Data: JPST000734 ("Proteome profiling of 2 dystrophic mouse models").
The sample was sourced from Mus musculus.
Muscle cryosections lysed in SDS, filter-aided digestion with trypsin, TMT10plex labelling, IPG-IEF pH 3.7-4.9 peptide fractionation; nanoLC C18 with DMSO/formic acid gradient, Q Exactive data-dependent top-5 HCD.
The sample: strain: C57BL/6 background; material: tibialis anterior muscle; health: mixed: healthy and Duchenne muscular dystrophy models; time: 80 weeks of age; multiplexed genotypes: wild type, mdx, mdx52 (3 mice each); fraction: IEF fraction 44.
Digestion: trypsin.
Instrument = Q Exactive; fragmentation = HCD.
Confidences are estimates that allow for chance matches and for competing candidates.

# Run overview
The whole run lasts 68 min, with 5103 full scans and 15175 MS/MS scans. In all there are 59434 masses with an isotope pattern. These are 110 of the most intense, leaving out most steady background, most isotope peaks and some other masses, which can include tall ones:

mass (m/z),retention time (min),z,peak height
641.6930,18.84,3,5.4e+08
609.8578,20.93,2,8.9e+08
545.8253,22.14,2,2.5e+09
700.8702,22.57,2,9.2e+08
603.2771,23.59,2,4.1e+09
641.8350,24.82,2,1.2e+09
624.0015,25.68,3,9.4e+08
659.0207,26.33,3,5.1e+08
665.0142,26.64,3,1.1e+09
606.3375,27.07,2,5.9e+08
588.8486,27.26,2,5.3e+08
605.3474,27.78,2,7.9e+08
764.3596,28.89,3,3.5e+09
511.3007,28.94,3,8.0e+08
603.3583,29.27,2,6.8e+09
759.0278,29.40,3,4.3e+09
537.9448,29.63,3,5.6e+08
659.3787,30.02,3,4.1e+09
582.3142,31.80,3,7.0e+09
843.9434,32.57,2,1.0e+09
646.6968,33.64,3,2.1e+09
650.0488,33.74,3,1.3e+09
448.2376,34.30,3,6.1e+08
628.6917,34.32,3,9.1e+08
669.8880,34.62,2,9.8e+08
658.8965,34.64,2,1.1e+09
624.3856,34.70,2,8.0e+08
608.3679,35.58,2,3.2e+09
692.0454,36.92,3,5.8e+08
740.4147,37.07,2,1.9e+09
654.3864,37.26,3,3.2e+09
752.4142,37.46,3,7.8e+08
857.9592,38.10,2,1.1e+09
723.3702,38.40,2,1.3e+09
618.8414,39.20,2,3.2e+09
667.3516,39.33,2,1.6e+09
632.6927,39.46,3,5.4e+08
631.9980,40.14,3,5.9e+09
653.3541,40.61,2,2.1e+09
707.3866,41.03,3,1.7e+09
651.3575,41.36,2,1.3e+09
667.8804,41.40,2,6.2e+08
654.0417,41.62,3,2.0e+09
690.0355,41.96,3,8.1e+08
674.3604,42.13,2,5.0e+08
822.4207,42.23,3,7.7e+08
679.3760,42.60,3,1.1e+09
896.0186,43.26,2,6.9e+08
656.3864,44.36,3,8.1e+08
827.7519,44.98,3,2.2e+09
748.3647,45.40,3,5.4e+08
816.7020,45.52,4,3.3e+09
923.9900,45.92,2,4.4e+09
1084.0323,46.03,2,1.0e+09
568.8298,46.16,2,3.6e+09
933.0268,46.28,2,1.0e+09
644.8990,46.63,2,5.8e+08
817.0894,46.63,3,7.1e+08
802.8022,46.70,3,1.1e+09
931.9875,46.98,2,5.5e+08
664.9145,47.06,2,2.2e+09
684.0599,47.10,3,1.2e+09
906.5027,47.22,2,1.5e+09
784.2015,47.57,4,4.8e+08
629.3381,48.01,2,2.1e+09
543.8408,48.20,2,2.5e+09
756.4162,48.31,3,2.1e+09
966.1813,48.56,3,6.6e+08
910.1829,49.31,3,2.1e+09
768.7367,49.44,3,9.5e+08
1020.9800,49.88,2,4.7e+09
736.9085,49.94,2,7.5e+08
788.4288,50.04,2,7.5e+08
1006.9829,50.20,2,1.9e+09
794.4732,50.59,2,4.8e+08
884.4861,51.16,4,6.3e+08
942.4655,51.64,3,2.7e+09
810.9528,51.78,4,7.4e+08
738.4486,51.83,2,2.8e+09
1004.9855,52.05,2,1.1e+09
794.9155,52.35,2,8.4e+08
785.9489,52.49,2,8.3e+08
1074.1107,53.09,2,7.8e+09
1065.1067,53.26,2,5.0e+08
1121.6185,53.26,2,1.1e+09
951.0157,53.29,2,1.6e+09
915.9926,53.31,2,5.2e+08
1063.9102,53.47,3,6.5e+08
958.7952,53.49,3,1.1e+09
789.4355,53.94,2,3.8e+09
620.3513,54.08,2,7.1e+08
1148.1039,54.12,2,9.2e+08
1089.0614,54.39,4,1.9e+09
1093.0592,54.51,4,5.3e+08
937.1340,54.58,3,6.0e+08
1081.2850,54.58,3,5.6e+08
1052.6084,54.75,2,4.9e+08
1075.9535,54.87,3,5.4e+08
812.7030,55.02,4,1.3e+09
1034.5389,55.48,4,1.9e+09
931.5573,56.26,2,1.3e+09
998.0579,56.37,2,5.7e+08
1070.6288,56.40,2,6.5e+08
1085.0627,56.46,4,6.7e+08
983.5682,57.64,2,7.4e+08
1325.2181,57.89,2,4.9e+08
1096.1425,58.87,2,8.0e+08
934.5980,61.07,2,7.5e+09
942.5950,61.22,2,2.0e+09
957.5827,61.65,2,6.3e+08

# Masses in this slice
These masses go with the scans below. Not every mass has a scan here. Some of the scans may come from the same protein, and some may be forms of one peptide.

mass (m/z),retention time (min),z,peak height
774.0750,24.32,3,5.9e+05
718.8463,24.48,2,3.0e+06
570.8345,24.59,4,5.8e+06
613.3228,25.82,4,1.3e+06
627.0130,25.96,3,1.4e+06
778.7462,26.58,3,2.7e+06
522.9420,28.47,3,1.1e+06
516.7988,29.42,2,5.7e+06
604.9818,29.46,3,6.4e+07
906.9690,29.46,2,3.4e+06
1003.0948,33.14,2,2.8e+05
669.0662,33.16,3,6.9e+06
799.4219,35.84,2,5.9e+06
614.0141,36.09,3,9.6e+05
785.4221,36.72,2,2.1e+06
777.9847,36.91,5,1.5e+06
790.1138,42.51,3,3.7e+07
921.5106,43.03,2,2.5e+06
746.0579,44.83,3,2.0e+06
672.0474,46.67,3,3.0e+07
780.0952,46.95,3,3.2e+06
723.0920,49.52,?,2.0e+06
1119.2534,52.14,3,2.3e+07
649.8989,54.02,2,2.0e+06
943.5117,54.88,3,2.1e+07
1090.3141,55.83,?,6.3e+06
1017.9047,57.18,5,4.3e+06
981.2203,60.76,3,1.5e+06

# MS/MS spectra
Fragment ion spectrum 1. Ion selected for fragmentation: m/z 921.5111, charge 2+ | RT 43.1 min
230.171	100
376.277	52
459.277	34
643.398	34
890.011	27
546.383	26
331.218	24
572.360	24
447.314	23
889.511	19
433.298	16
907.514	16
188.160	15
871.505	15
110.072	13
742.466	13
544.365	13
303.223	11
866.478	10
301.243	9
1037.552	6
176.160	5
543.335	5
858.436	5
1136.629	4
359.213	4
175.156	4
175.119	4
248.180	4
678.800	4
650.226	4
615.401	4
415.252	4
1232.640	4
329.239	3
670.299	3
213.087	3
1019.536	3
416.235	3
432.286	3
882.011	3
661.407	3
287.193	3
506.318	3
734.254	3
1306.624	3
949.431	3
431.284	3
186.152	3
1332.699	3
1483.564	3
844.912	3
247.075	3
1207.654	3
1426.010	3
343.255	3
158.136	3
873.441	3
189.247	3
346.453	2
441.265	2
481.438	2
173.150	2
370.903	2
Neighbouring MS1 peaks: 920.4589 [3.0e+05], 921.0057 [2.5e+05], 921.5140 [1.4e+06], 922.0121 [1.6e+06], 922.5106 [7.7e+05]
Peak identities: 376.277: y1, 447.314: y2, 546.383: y3, 661.407: y4, 331.218: b1, 459.277: b2, 572.360: b3, 643.398: b4, 742.466: b5, 871.505: b6, 907.514: y6-CH4SO, 441.265: b2-H2O, 1232.640: b9-CH4SO, 303.223: a1, 431.284: a2, 544.365: a3, 615.401: a4, 889.511: prec-CH4SO++, 230.171: cleaved tag, 890.011: prec-CH4SO++ isotope
Call: (tmt)-TQLAVEM(ox)YDVAK(tmt)
Estimated probability: 99%

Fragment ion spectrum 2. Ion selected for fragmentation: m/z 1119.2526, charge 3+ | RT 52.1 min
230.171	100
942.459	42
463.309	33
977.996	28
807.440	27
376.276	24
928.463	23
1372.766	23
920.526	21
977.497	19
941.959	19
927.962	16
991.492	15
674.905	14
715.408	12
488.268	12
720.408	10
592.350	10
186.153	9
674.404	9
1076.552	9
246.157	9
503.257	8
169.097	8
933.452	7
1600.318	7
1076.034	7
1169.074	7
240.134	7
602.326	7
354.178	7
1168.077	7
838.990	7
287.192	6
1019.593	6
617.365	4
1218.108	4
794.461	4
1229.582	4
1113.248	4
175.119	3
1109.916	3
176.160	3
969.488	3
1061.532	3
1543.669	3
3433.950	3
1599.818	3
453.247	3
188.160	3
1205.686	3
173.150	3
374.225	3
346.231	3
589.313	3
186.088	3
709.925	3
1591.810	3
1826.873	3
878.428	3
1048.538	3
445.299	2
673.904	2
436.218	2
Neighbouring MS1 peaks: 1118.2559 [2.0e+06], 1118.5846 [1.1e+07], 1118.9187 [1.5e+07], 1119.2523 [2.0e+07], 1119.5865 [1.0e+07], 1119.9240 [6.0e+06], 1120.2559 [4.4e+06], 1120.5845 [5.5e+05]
Peak identities: 376.276: y1, 463.309: y2, 592.350: y3, 720.408: y4, 807.440: y5, 920.526: y6, 1019.593: y7, 1372.766: y11, 287.192: b1, 374.225: b2, 488.268: b3, 589.313: b4, 1076.552: b16++, 1169.074: b18++, 445.299: y2-H2O, 346.231: a2, 1113.248: prec-H2O+++, 240.134: internal-PAA, 354.178: internal-PAAN, 453.247: internal-PAANV, 230.171: cleaved tag
Call: (tmt)-GSNTCELVFEDCK(tmt)VPAANVLSQESK(tmt)
Estimated probability: 99%

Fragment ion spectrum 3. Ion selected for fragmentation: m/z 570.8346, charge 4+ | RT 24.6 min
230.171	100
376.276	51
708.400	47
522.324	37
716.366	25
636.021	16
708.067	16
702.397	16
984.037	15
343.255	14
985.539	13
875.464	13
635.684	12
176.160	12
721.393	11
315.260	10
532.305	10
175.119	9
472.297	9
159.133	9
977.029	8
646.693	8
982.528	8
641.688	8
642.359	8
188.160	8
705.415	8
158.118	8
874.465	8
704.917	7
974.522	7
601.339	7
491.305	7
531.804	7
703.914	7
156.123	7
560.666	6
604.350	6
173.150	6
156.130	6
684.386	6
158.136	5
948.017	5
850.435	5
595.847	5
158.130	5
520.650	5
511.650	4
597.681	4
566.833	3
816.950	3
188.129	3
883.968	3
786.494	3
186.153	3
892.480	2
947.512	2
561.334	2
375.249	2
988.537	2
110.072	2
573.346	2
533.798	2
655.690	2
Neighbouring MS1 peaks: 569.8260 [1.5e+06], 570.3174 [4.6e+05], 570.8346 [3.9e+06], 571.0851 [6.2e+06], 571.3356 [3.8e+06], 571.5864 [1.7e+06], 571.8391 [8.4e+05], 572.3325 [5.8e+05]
Peak identities: 376.276: y1, 491.305: y2, 721.393: y4, 850.435: y5, 604.350: y6++, 522.324: y7+++, 560.666: y8+++, 646.693: y10+++, 343.255: b1, 472.297: b2, 601.339: b3, 716.366: b4, 520.650: b7+++, 635.684: b10+++, 315.260: a1, 573.346: a3, 230.171: cleaved tag, 636.021: b10+++ isotope
Call: (tmt)-IEEDK(tmt)K(tmt)ETEDK(tmt)
Estimated probability: 98%

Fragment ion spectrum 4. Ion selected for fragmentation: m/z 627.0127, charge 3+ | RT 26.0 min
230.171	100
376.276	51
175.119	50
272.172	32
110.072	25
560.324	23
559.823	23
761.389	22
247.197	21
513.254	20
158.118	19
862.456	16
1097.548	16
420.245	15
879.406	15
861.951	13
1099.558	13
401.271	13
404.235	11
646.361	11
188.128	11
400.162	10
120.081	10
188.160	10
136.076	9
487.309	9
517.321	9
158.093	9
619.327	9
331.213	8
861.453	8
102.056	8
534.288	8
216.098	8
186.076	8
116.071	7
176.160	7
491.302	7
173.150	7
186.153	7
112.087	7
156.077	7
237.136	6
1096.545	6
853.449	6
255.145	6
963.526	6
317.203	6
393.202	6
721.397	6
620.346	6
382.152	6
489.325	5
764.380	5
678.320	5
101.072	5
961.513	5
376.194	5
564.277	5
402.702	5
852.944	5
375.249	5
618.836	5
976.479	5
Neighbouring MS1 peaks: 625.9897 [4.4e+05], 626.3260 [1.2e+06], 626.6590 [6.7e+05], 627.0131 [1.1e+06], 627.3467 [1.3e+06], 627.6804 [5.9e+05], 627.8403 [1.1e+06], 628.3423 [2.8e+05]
Peak identities: 175.119: y1, 331.213: y3++, 559.823: y7++, 317.203: b1, 404.235: b2, 517.321: b3, 646.361: b4, 761.389: b5, 976.479: b7, 158.093: y1-NH3, 489.325: a3, 101.072: imm. Q, 102.056: imm. E, 112.087: imm. R-NH3, 230.171: cleaved tag, 560.324: y7++ isotope
Call: (tmt)-SSLEDSQIEK(tmt)ER
Estimated probability: 99%

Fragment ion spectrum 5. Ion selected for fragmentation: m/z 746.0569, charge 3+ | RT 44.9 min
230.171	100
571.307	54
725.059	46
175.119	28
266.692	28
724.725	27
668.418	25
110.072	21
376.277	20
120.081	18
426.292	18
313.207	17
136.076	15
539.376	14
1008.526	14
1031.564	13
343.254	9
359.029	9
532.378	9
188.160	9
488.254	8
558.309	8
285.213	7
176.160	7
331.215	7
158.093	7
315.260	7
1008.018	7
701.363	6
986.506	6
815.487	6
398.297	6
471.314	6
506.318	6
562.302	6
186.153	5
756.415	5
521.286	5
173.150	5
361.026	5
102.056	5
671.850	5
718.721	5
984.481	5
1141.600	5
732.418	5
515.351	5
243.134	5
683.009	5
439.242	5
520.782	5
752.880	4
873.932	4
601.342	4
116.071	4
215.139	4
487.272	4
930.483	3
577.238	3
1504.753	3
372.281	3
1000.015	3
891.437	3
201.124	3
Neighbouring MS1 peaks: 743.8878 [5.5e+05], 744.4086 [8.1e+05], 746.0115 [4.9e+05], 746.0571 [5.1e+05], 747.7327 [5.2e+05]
Peak identities: 175.119: y1, 532.378: y2, 266.692: y2++, 331.215: y3++, 520.782: y6++, 1141.600: y7, 571.307: y7++, 1504.753: y10, 752.880: y10++, 930.483: y13++, 732.418: b4, 158.093: y1-NH3, 515.351: y2-NH3, 562.302: y7-H2O++, 426.292: b2-CH4SO, 539.376: b3-CH4SO, 668.418: b4-CH4SO, 815.487: b5-CH4SO, 1031.564: b7-CH4SO, 724.725: prec-CH4SO+++, 102.056: imm. E, 120.081: imm. F, 136.076: imm. Y, 230.171: cleaved tag, 521.286: y6++ isotope, 725.059: prec-CH4SO+++ isotope
Call: (tmt)-M(ox)LLEFTDTSYEEK(tmt)R
Estimated probability: 99%

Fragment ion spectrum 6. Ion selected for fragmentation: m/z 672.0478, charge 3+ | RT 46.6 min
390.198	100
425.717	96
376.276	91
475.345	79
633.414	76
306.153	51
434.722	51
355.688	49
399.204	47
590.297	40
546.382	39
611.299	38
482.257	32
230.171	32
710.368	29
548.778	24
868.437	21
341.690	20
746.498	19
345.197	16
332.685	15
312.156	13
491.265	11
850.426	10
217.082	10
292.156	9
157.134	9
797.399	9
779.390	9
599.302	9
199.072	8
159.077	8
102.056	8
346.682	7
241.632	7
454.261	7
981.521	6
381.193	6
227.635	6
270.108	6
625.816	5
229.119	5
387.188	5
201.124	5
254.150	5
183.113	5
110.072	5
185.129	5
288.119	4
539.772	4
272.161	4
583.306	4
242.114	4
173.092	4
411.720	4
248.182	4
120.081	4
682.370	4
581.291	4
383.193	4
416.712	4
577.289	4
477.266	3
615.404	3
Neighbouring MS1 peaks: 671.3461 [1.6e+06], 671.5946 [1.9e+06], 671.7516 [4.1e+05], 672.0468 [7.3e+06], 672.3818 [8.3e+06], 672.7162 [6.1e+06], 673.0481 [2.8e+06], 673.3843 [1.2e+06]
Peak identities: 376.276: y1, 475.345: y2, 546.382: y3, 633.414: y4, 746.498: y5, 345.197: b1, 482.257: b2, 241.632: b2++, 611.299: b3, 306.153: b3++, 710.368: b4, 355.688: b4++, 797.399: b5, 399.204: b5++, 868.437: b6, 434.722: b6++, 981.521: b7, 491.265: b7++, 548.778: b8++, 599.302: b9++, 615.404: y4-H2O, 346.682: b4-H2O++, 779.390: b5-H2O, 390.198: b5-H2O++, 850.426: b6-H2O, 425.717: b6-H2O++, 539.772: b8-H2O++, 590.297: b9-H2O++, 625.816: b10-H2O++, 454.261: a2, 583.306: a3, 682.370: a4, 157.134: internal-AL-CO, 159.077: internal-SA, 173.092: internal-TA, 183.113: internal-IS-H2O, 185.129: internal-AL, 199.072: internal-DT-H2O, 201.124: internal-IS, 217.082: internal-DT, 229.119: internal-EV, 254.150: internal-SAL-H2O, 270.108: internal-DTA-H2O, 272.161: internal-SAL, 288.119: internal-DTA, 387.188: internal-EVSA, 102.056: imm. E, 110.072: imm. H, 230.171: cleaved tag
Call: (tmt)-DHEVSALDTAISAVK(tmt)
Estimated probability: 99%

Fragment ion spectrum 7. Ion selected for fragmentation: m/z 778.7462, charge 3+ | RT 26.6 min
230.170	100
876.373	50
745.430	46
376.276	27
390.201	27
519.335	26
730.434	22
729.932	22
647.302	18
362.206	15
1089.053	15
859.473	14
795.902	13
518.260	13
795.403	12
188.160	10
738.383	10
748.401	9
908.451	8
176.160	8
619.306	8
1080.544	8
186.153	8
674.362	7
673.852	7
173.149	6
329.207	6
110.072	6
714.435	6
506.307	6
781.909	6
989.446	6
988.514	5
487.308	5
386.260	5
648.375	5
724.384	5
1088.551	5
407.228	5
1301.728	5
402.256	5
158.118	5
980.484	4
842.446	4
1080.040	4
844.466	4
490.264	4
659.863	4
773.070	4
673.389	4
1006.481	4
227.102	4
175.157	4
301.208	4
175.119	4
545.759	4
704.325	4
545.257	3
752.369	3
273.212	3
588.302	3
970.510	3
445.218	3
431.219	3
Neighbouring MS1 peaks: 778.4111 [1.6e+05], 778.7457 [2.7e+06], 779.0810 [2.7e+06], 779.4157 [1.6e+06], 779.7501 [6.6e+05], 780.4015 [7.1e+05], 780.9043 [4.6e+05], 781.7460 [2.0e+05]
Peak identities: 376.276: y1, 519.335: y2, 648.375: y3, 745.430: y4, 859.473: y5, 988.514: y6, 673.389: y7++, 729.932: y8++, 844.466: y11++, 390.201: b1, 518.260: b2, 647.302: b3, 704.325: b4, 876.373: b6, 738.383: b9++, 795.403: b10++, 908.451: b12++, 842.446: y5-NH3, 970.510: y6-H2O, 362.206: a1, 490.264: a2, 619.306: a3, 773.070: prec-NH3+++, 227.102: internal-PE, 487.308: internal-K(tmt)E, 714.435: internal-IK(tmt)EN, 230.170: cleaved tag, 730.434: y8++ isotope, 795.902: b10++ isotope
Call: (tmt)-C(cam)QEGGDIK(tmt)ENPEE(me)K(tmt)
Estimated probability: 85%

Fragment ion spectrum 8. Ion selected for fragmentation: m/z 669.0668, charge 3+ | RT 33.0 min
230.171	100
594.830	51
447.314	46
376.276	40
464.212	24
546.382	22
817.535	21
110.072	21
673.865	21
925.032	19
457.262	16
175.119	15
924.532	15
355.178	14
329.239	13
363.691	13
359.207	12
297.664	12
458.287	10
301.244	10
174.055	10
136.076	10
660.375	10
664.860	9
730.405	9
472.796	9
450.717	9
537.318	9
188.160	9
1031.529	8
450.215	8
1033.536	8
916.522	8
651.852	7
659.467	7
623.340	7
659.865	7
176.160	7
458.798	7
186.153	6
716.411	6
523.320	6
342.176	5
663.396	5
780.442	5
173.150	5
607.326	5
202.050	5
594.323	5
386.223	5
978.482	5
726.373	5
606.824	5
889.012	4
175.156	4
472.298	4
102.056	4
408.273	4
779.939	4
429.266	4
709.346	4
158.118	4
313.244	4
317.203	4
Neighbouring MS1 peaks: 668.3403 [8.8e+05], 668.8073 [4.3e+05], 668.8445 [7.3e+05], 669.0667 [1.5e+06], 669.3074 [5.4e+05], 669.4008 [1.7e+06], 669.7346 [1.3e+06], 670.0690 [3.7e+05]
Peak identities: 376.276: y1, 447.314: y2, 546.382: y3, 659.467: y4, 817.535: y6, 329.239: b1, 458.287: b2, 408.273: b3++, 472.796: b4++, 537.318: b5++, 594.830: b6++, 623.340: b7++, 673.865: b8++, 730.405: b9++, 779.939: b10++, 664.860: b8-H2O++, 301.244: a1, 663.396: prec-NH3+++, 102.056: imm. E, 230.171: cleaved tag, 780.442: b10++ isotope
Call: (tmt)-VEK(tmt)EEDGTLVAK(tmt)
Estimated probability: 99%

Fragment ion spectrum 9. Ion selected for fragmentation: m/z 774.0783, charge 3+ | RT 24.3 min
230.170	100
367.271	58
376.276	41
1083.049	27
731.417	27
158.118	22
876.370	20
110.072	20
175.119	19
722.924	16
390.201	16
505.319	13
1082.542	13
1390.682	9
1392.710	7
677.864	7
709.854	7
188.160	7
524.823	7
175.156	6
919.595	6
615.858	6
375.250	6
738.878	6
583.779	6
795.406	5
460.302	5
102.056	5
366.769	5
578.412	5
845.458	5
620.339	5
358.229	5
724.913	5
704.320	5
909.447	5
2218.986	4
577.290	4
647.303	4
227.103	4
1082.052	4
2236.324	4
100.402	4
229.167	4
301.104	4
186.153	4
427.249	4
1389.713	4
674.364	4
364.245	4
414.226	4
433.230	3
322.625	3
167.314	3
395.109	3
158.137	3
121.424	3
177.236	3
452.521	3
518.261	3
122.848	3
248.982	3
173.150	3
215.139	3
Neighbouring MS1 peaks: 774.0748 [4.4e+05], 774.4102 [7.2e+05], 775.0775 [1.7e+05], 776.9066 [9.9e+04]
Compared with scan 7, this peptide measures about 14.00 Da lighter. Recurring here: that scan's b1, b2, b3, b4, b6, b10++ and y1. Moved by the same mass, divided by the ion's charge: that scan's y2 to 505.319, y4 to 731.417, y5 to 845.458, y8++ to 722.924.
Peak identities: 376.276: y1, 505.319: y2, 731.417: y4, 845.458: y5, 722.924: y8++, 390.201: b1, 518.261: b2, 647.303: b3, 704.320: b4, 876.370: b6, 795.406: b10++, 414.226: y5-H2O++, 102.056: imm. E, 230.170: cleaved tag
Call: (tmt)-C(cam)QEGGDIK(tmt)ENPEEK(tmt)
Estimated probability: 99%

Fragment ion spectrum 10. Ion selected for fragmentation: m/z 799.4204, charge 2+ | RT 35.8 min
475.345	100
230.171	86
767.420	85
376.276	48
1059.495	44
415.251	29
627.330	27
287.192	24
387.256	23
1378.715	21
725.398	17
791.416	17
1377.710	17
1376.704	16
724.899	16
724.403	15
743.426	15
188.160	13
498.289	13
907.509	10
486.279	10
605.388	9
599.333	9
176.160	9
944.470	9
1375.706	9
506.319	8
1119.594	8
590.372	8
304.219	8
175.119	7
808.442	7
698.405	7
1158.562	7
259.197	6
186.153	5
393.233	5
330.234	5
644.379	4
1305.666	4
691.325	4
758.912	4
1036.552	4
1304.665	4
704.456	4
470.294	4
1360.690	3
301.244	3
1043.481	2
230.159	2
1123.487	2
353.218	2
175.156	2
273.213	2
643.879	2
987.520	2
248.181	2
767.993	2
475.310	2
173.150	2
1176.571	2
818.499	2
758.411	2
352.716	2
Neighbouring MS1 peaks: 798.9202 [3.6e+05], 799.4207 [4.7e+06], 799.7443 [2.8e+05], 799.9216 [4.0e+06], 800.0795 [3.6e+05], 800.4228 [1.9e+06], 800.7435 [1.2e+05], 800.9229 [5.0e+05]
Peak identities: 376.276: y1, 475.345: y2, 590.372: y3, 808.442: y4, 907.509: y5, 1036.552: y6, 287.192: b1, 415.251: b2, 691.325: b4, 1123.487: b7, 791.416: y4-NH3, 1119.594: y7-CH4SO, 498.289: b3-CH4SO, 627.330: b4-CH4SO, 944.470: b6-CH4SO, 1059.495: b7-CH4SO, 1158.562: b8-CH4SO, 259.197: a1, 387.256: a2, 767.420: prec-CH4SO++, 230.171: cleaved tag
Call: (tmt)-GQM(ox)EVW(diox)DVK(tmt)
Estimated probability: 90%

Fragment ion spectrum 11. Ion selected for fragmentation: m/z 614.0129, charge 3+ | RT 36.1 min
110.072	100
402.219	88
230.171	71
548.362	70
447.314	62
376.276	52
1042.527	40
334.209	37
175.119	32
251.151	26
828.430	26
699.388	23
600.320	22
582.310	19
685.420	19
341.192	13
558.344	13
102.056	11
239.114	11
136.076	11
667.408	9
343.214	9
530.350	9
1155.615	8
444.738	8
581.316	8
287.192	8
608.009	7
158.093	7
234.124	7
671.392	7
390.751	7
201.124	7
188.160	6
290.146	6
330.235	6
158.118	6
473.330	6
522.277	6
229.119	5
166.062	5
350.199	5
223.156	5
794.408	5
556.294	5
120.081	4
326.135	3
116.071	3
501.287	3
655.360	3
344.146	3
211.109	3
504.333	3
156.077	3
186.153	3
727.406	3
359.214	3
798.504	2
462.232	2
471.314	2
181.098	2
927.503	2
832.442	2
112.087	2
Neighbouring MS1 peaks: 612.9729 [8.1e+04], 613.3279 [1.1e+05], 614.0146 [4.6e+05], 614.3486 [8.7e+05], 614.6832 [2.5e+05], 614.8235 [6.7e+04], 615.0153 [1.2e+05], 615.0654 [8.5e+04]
Peak identities: 376.276: y1, 447.314: y2, 548.362: y3, 685.420: y4, 343.214: y4++, 798.504: y5, 287.192: b1, 402.219: b2, 600.320: b4, 699.388: b5, 828.430: b6, 927.503: b7, 1042.527: b8, 1155.615: b9, 530.350: y3-H2O, 667.408: y4-H2O, 334.209: y4-H2O++, 390.751: y5-H2O++, 582.310: b4-H2O, 671.392: a5, 608.009: prec-H2O+++, 201.124: internal-TV, 211.109: internal-VE-H2O, 223.156: internal-LH-CO, 229.119: internal-VE, 239.114: internal-HT, 251.151: internal-LH, 326.135: internal-EVD-H2O, 344.146: internal-EVD, 102.056: imm. E, 110.072: imm. H, 230.171: cleaved tag
Call: (tmt)-GN(deam)PTVEVDLHTAK(tmt)
Estimated probability: 99%

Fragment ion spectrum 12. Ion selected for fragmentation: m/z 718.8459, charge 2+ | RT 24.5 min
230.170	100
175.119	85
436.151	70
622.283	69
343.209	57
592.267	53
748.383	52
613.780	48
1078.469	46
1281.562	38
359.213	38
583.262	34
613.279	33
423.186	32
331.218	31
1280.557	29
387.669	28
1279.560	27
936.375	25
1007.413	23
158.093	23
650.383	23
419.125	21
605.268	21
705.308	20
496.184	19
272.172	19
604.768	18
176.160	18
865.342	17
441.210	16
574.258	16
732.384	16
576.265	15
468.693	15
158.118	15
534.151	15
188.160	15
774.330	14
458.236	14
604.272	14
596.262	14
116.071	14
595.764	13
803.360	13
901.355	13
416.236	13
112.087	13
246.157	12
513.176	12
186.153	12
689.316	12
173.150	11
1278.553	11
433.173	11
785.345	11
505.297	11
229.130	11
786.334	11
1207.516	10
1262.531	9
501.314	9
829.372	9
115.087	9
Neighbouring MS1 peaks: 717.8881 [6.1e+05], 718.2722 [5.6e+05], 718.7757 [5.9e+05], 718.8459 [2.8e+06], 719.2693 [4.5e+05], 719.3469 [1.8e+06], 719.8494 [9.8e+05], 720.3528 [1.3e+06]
Peak identities: 175.119: y1, 246.157: y2, 501.314: y5, 732.384: y7, 359.213: b1, 416.236: b2, 576.265: b3, 705.308: b4, 865.342: b5, 936.375: b6, 1007.413: b7, 158.093: y1-NH3, 229.130: y2-NH3, 331.218: a1, 112.087: imm. R-NH3, 230.170: cleaved tag
Call: (tmt)-EGC(cam)EC(cam)AAALAR
Estimated probability: 99%

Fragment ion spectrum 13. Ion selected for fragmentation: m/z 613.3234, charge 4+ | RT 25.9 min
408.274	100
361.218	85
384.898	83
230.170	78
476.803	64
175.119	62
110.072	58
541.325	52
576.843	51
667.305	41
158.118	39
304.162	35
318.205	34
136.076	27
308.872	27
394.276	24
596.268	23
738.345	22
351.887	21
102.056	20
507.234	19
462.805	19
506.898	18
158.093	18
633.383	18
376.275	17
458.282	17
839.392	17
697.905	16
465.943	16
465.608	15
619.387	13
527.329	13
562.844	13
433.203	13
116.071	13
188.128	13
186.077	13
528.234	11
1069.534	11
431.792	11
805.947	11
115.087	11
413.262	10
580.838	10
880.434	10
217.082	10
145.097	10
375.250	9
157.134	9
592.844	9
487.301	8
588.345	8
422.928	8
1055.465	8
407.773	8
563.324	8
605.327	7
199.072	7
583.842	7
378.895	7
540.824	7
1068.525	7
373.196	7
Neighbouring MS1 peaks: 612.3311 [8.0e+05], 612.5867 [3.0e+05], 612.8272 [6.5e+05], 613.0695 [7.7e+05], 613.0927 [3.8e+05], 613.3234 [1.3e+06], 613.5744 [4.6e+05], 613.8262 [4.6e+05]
Peak identities: 175.119: y1, 304.162: y2, 433.203: y3, 596.268: y4, 667.305: y5, 738.345: y6, 839.392: y7, 1055.465: y9, 528.234: y9++, 458.282: b1, 408.274: b2++, 476.803: b3++, 318.205: b3+++, 541.325: b4++, 361.218: b4+++, 576.843: b5++, 384.898: b5+++, 633.383: b6++, 697.905: b7++, 465.608: b7+++, 805.947: b9++, 158.093: y1-NH3, 199.072: internal-TD-H2O, 217.082: internal-TD, 102.056: imm. E, 110.072: imm. H, 136.076: imm. Y, 230.170: cleaved tag, 465.943: b7+++ isotope
Call: (tmt)-K(succ)K(tmt)HEAIETDTAAYEER with an M+1 precursor
Estimated probability: 90%

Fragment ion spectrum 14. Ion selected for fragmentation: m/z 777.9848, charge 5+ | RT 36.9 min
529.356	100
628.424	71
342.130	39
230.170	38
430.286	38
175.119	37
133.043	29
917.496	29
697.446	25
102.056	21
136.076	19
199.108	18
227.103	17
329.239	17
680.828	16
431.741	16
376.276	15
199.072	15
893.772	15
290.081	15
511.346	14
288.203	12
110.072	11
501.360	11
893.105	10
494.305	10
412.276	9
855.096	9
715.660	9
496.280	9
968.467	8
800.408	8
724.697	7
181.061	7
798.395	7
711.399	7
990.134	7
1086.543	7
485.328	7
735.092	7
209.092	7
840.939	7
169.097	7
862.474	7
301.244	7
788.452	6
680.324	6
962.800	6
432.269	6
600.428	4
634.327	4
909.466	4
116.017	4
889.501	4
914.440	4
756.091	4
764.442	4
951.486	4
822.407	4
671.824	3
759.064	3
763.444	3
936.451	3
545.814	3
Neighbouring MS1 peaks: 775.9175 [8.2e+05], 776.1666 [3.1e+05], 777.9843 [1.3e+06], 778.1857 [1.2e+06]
Peak identities: 175.119: y1, 432.269: y3, 862.474: y7, 431.741: y7++, 711.399: y10++, 840.939: y13++, 909.466: y14++, 914.440: y23+++, 329.239: b1, 430.286: b2, 529.356: b3, 628.424: b4, 788.452: b5, 917.496: b6, 412.276: b2-H2O, 511.346: b3-H2O, 301.244: a1, 501.360: a3, 600.428: a4, 889.501: a6, 199.108: internal-EP-CO, 209.092: internal-EP-H2O, 227.103: internal-EP, 290.081: internal-C(cam)E, 342.130: internal-PED, 102.056: imm. E, 110.072: imm. H, 133.043: imm. C(cam), 136.076: imm. Y, 230.170: cleaved tag
Call: (tmt)-VTVVC(cam)EPEDYAGVAAEM(ox)HGSDSK(tmt)DTSLETRR with an M+2 precursor
Estimated probability: 75%
Close rivals: (tmt)-VTVVC(cam)EP(ox)EDYAGVAAEMHGSDSK(tmt)DTSLETRR with an M+2 precursor (10%)

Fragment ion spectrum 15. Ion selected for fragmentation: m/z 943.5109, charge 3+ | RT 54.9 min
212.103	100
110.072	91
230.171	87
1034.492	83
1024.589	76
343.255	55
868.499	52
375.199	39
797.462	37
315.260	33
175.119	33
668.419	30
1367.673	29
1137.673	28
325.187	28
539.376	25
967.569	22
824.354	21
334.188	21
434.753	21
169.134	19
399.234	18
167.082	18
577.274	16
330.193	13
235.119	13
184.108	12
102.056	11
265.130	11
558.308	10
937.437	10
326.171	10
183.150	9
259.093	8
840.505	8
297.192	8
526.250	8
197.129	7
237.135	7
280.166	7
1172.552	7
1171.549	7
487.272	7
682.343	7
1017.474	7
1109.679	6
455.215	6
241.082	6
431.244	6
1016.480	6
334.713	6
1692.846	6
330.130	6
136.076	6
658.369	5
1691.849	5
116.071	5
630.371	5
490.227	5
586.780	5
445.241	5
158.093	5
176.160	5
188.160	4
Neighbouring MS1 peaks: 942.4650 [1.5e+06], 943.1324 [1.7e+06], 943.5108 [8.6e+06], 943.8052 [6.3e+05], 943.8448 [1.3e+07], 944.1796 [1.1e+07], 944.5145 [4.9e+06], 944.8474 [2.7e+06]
Peak identities: 175.119: y1, 375.199: y3, 490.227: y4, 824.354: y7, 937.437: y8, 1034.492: y9, 1171.549: y10, 1367.673: y12, 1691.849: y15, 343.255: b1, 539.376: b3, 668.419: b4, 797.462: b5, 868.499: b6, 967.569: b7, 1024.589: b8, 1137.673: b9, 158.093: y1-NH3, 1016.480: y9-H2O, 1017.474: y9-NH3, 577.274: y10-H2O++, 315.260: a1, 840.505: a6, 1109.679: a9, 169.134: internal-PV-CO, 184.108: internal-PN-CO, 197.129: internal-PV, 212.103: internal-PN, 235.119: internal-HP, 237.135: internal-VH, 241.082: internal-EE-H2O, 259.093: internal-EE, 325.187: internal-IPN, 326.171: internal-PVE, 330.130: internal-EEA, 334.188: internal-PVH, 455.215: internal-PVEE, 526.250: internal-PVEEA, 658.369: internal-PNIPVH, 102.056: imm. E, 110.072: imm. H, 136.076: imm. Y, 230.171: cleaved tag, 1172.552: y10 isotope, 1692.846: y15 isotope
Call: (tmt)-LPVEEAVGIPNIPVHPIGYNDAER
Estimated probability: 99%

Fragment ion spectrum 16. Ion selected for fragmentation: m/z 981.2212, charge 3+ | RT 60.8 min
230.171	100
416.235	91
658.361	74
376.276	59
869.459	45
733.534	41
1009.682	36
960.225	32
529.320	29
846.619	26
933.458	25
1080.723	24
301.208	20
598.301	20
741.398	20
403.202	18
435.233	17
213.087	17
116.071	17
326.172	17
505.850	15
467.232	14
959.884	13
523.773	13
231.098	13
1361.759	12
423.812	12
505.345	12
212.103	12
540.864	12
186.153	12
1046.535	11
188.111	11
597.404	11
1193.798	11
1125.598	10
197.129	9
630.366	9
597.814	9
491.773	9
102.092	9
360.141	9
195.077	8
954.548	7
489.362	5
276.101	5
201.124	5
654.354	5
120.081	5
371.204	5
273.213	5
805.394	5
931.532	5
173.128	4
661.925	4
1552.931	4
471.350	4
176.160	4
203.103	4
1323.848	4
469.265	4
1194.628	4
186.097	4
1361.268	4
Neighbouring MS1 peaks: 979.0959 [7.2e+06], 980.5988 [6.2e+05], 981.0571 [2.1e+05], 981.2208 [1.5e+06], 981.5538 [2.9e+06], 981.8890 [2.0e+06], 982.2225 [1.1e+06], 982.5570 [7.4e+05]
Peak identities: 376.276: y1, 733.534: y2, 846.619: y3, 423.812: y3++, 1009.682: y4, 505.345: y4++, 1080.723: y5, 540.864: y5++, 1193.798: y6, 597.404: y6++, 661.925: y7++, 805.394: b5, 933.458: b6, 1046.535: b7, 230.171: cleaved tag, 505.850: y4++ isotope
Call: (tmt)-SDLEMQIESLNEELAYLK(tmt)K(tmt) with an M+1 precursor
Estimated probability: 85%

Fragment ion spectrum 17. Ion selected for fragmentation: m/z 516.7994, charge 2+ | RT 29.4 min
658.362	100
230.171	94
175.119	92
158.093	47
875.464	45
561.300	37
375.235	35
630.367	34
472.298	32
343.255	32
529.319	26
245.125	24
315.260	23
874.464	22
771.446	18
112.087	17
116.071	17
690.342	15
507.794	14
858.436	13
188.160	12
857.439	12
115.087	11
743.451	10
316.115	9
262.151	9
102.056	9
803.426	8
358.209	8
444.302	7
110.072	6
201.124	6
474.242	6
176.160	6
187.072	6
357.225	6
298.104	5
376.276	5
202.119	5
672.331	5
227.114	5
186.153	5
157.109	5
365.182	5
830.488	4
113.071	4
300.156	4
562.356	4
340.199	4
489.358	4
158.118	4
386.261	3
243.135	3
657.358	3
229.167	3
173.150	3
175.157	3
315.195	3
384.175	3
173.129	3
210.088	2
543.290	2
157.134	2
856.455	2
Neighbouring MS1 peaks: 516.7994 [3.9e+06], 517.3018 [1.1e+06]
Peak identities: 175.119: y1, 262.151: y2, 375.235: y3, 561.300: y5, 690.342: y6, 343.255: b1, 472.298: b2, 529.319: b3, 658.362: b4, 771.446: b5, 157.109: y1-H2O, 158.093: y1-NH3, 245.125: y2-NH3, 357.225: y3-H2O, 358.209: y3-NH3, 543.290: y5-H2O, 672.331: y6-H2O, 315.260: a1, 444.302: a2, 630.367: a4, 743.451: a5, 507.794: prec-H2O++, 173.129: internal-LS-CO, 187.072: internal-EG, 201.124: internal-LS, 243.135: internal-EL, 298.104: internal-EGE-H2O, 300.156: internal-GEL, 316.115: internal-EGE, 102.056: imm. E, 112.087: imm. R-NH3, 230.171: cleaved tag
Call: (tmt)-LEGELSR
Estimated probability: 85%
Close rivals: (tmt)-LEGEISR (15%)

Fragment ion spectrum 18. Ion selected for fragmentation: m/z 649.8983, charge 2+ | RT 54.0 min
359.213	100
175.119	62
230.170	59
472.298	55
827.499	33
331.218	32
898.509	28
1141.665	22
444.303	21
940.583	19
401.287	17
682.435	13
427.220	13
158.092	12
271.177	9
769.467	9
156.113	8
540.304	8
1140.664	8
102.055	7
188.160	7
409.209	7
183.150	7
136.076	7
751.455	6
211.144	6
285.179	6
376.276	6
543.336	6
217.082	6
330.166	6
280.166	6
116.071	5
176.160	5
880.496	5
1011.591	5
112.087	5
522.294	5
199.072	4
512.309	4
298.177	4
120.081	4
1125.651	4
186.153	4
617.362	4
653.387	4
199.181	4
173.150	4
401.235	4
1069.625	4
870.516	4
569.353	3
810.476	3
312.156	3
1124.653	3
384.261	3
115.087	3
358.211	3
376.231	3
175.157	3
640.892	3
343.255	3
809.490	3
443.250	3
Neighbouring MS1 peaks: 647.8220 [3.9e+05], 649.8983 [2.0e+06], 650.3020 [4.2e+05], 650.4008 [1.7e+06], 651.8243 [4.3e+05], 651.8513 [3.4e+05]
Peak identities: 175.119: y1, 401.287: y3, 617.362: y5, 827.499: y7, 940.583: y8, 359.213: b1, 472.298: b2, 569.353: b3, 682.435: b4, 769.467: b5, 898.509: b6, 1011.591: b7, 158.092: y1-NH3, 271.177: y2-NH3, 384.261: y3-NH3, 809.490: y7-H2O, 810.476: y7-NH3, 751.455: b5-H2O, 880.496: b6-H2O, 331.218: a1, 444.303: a2, 870.516: a6, 640.892: prec-H2O++, 183.150: internal-IP-CO, 199.072: internal-SE-H2O, 211.144: internal-IP, 217.082: internal-SE, 280.166: internal-PLS-H2O, 298.177: internal-PLS, 312.156: internal-LSE-H2O, 330.166: internal-LSE, 427.220: internal-PLSE, 443.250: internal-LSEI, 540.304: internal-PLSEI, 653.387: internal-PLSEIL, 102.055: imm. E, 112.087: imm. R-NH3, 230.170: cleaved tag
Call: (tmt)-EIPLSEILR
Estimated probability: 99%

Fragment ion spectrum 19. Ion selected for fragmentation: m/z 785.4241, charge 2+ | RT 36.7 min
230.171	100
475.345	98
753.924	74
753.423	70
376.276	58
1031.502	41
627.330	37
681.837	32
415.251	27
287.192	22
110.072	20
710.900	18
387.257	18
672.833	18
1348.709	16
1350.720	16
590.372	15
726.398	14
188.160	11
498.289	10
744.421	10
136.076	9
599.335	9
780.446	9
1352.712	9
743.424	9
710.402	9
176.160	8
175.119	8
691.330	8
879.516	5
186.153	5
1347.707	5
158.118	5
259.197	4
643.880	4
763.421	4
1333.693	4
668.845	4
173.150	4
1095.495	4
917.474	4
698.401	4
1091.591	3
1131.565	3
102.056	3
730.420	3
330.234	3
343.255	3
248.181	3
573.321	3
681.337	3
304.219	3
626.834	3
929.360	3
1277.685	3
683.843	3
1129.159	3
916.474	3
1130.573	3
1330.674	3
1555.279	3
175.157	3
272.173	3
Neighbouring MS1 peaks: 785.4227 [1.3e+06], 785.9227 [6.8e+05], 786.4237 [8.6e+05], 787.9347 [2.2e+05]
Compared with scan 10, the neutral mass is about 27.99 Da lighter. Recurring here: that scan's b1, b2, b4, y1, y2 and y3. Moved by the same mass: that scan's b7 to 1095.495, y4 to 780.446, y5 to 879.516.
Peak identities: 376.276: y1, 475.345: y2, 590.372: y3, 780.446: y4, 879.516: y5, 287.192: b1, 415.251: b2, 691.330: b4, 1095.495: b7, 763.421: y4-NH3, 1091.591: y7-CH4SO, 498.289: b3-CH4SO, 627.330: b4-CH4SO, 726.398: b5-CH4SO, 916.474: b6-CH4SO, 1031.502: b7-CH4SO, 1130.573: b8-CH4SO, 259.197: a1, 387.257: a2, 753.423: prec-CH4SO++, 102.056: imm. E, 230.171: cleaved tag, 753.924: prec-CH4SO++ isotope
Call: (tmt)-GQM(ox)EVW(kyn)DVK(tmt)
Estimated probability: 90%

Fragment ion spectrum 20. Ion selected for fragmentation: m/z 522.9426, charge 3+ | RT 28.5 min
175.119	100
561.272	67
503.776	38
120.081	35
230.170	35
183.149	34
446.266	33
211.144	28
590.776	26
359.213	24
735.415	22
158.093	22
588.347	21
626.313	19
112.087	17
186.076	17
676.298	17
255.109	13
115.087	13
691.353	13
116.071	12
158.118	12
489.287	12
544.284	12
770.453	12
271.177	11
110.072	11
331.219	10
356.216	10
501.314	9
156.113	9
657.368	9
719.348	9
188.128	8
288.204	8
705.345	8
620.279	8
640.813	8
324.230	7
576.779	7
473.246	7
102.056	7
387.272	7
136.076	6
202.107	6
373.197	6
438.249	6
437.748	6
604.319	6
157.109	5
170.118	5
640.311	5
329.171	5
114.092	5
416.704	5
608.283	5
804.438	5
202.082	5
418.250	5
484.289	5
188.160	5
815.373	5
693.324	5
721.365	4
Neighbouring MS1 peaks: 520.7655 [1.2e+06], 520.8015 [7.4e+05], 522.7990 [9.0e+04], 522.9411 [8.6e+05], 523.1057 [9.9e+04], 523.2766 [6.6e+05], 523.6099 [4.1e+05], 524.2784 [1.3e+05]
Peak identities: 175.119: y1, 288.204: y2, 387.272: y3, 501.314: y4, 588.347: y5, 735.415: y6, 446.266: y7++, 503.776: y8++, 359.213: b1, 561.272: b3, 676.298: b4, 416.704: b5++, 590.776: b8++, 640.311: b9++, 157.109: y1-H2O, 158.093: y1-NH3, 271.177: y2-NH3, 484.289: y4-NH3, 437.748: y7-NH3++, 815.373: b5-NH3, 331.219: a1, 418.250: a2, 202.082: internal-SN, 102.056: imm. E, 112.087: imm. R-NH3, 120.081: imm. F, 230.170: cleaved tag, 438.249: y7-NH3++ isotope, 640.813: b9++ isotope
Call: (tmt)-ESDDRFSNVIR
Estimated probability: 99%

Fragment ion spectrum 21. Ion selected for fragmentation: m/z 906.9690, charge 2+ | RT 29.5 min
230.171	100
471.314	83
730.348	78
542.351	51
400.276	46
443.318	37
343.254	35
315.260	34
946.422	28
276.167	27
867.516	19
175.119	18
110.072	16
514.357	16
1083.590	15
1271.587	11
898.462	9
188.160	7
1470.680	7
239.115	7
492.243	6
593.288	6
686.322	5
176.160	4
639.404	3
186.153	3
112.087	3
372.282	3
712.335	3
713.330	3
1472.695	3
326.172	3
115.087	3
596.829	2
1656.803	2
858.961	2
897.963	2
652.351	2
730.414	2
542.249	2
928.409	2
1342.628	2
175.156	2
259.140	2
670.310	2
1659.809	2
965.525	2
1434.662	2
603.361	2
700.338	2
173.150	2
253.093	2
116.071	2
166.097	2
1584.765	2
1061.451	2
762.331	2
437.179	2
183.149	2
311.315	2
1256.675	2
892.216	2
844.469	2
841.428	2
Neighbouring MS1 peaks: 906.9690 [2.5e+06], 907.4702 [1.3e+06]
Peak identities: 175.119: y1, 276.167: y2, 492.243: y4, 593.288: y5, 730.348: y6, 946.422: y8, 1061.451: y9, 1271.587: y11, 1342.628: y12, 1470.680: y14, 343.254: b1, 400.276: b2, 471.314: b3, 542.351: b4, 639.404: b5, 867.516: b7, 1083.590: b9, 259.140: y2-NH3, 712.335: y6-H2O, 928.409: y8-H2O, 652.351: b11-H2O++, 315.260: a1, 372.282: a2, 443.318: a3, 514.357: a4, 897.963: prec-H2O++, 898.462: prec-NH3++, 239.115: internal-HT, 253.093: internal-DH, 326.172: internal-PLD, 542.249: internal-PLDTD, 110.072: imm. H, 112.087: imm. R-NH3, 230.171: cleaved tag
Call: (tmt)-LGAAPLDTDHTSETR
Estimated probability: 99%

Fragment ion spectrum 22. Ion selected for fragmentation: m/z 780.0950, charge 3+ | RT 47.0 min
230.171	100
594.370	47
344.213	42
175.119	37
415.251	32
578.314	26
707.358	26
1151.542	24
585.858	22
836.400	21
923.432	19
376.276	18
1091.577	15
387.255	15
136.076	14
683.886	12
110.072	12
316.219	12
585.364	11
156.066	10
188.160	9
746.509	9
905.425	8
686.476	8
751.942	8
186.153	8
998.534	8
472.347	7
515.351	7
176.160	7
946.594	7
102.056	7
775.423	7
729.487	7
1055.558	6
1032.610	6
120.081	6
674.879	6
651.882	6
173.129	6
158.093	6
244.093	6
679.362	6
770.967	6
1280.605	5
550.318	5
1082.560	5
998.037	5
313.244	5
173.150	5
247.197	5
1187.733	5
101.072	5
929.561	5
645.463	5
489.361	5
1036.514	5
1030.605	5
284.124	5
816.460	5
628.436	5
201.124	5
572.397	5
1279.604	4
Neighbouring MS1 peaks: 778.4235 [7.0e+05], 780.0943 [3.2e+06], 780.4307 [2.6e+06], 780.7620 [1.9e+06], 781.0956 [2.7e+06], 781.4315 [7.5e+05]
Peak identities: 175.119: y1, 816.460: y11++, 344.213: b1, 415.251: b2, 578.314: b3, 707.358: b4, 836.400: b5, 923.432: b6, 1036.514: b7, 158.093: y1-NH3, 515.351: y2-NH3, 905.425: b6-H2O, 316.219: a1, 387.255: a2, 550.318: a3, 679.362: a4, 173.129: internal-SL-CO, 201.124: internal-SL, 102.056: imm. E, 110.072: imm. H, 120.081: imm. F, 136.076: imm. Y, 230.171: cleaved tag
Call: (tmt)-NAYEESLEHLE(me)TFK(tmt)R
Estimated probability: 45%
Close rivals: (tmt)-NAYEESLE(me)HLETFK(tmt)R (40%)

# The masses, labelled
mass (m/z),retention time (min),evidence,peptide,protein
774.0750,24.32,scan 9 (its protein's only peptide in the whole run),(tmt)-C(cam)QEGGDIK(tmt)ENPEEK(tmt),Jph1 (rests on one peptide)
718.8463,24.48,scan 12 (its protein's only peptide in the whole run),(tmt)-EGC(cam)EC(cam)AAALAR,Dnaaf5 (rests on one peptide)
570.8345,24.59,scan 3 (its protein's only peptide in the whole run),(tmt)-IEEDK(tmt)K(tmt)ETEDK(tmt),Hdac2 (rests on one peptide)
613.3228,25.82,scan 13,(tmt)-K(succ)K(tmt)HEAIETDTAAYEER with an M+1 precursor,Sptb
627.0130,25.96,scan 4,(tmt)-SSLEDSQIEK(tmt)ER,Uqcrc1
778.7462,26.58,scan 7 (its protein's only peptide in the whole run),(tmt)-C(cam)QEGGDIK(tmt)ENPEE(me)K(tmt),Jph1 (rests on one peptide)
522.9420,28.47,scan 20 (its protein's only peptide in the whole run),(tmt)-ESDDRFSNVIR,Fry (rests on one peptide)
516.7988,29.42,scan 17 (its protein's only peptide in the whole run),(tmt)-LEGELSR,Sart3 (or a close relative) (rests on one peptide)
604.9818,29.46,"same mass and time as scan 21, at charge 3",(tmt)-LGAAPLDTDHTSETR,a variant or close relative of Cmya5
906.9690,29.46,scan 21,(tmt)-LGAAPLDTDHTSETR,a variant or close relative of Cmya5
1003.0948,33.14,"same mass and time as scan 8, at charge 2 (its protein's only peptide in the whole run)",(tmt)-VEK(tmt)EEDGTLVAK(tmt),Selenoo (rests on one peptide)
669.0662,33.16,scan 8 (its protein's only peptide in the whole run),(tmt)-VEK(tmt)EEDGTLVAK(tmt),Selenoo (rests on one peptide)
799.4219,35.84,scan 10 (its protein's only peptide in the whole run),(tmt)-GQM(ox)EVW(diox)DVK(tmt),Eif2a (rests on one peptide)
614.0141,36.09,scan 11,(tmt)-GN(deam)PTVEVDLHTAK(tmt),Eno3
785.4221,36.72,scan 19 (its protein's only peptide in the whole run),(tmt)-GQM(ox)EVW(kyn)DVK(tmt),Eif2a (rests on one peptide)
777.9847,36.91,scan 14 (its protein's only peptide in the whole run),(tmt)-VTVVC(cam)EPEDYAGVAAEM(ox)HGSDSK(tmt)DTSLETRR with an M+2 precursor (site uncertain),Atic (rests on one peptide)
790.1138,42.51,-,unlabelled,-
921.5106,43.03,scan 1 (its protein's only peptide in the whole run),(tmt)-TQLAVEM(ox)YDVAK(tmt),Rb1cc1 (rests on one peptide)
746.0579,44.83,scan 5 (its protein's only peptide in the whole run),(tmt)-M(ox)LLEFTDTSYEEK(tmt)R,Gstm5 (rests on one peptide)
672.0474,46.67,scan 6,(tmt)-DHEVSALDTAISAVK(tmt),Cmya5
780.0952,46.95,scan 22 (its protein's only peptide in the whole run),(tmt)-NAYEESLEHLE(me)TFK(tmt)R (site uncertain),Myh6 (or a close relative) (rests on one peptide)
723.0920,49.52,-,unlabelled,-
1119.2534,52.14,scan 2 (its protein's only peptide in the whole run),(tmt)-GSNTCELVFEDCK(tmt)VPAANVLSQESK(tmt),Ivd (rests on one peptide)
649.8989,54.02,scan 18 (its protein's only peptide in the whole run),(tmt)-EIPLSEILR,Prkd3 (rests on one peptide)
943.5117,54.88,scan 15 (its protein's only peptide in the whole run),(tmt)-LPVEEAVGIPNIPVHPIGYNDAER,Naalad2 (rests on one peptide)
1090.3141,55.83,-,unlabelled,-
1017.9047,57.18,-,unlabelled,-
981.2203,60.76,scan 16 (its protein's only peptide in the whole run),(tmt)-SDLEMQIESLNEELAYLK(tmt)K(tmt) with an M+1 precursor,"Krt10 (or a close relative), a contaminant (rests on one peptide)"

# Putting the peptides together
- Scans 6 and 21: 2 peptides of Cardiomyopathy-associated protein 5 (Cmya5, Q70KF4) or of its close relatives.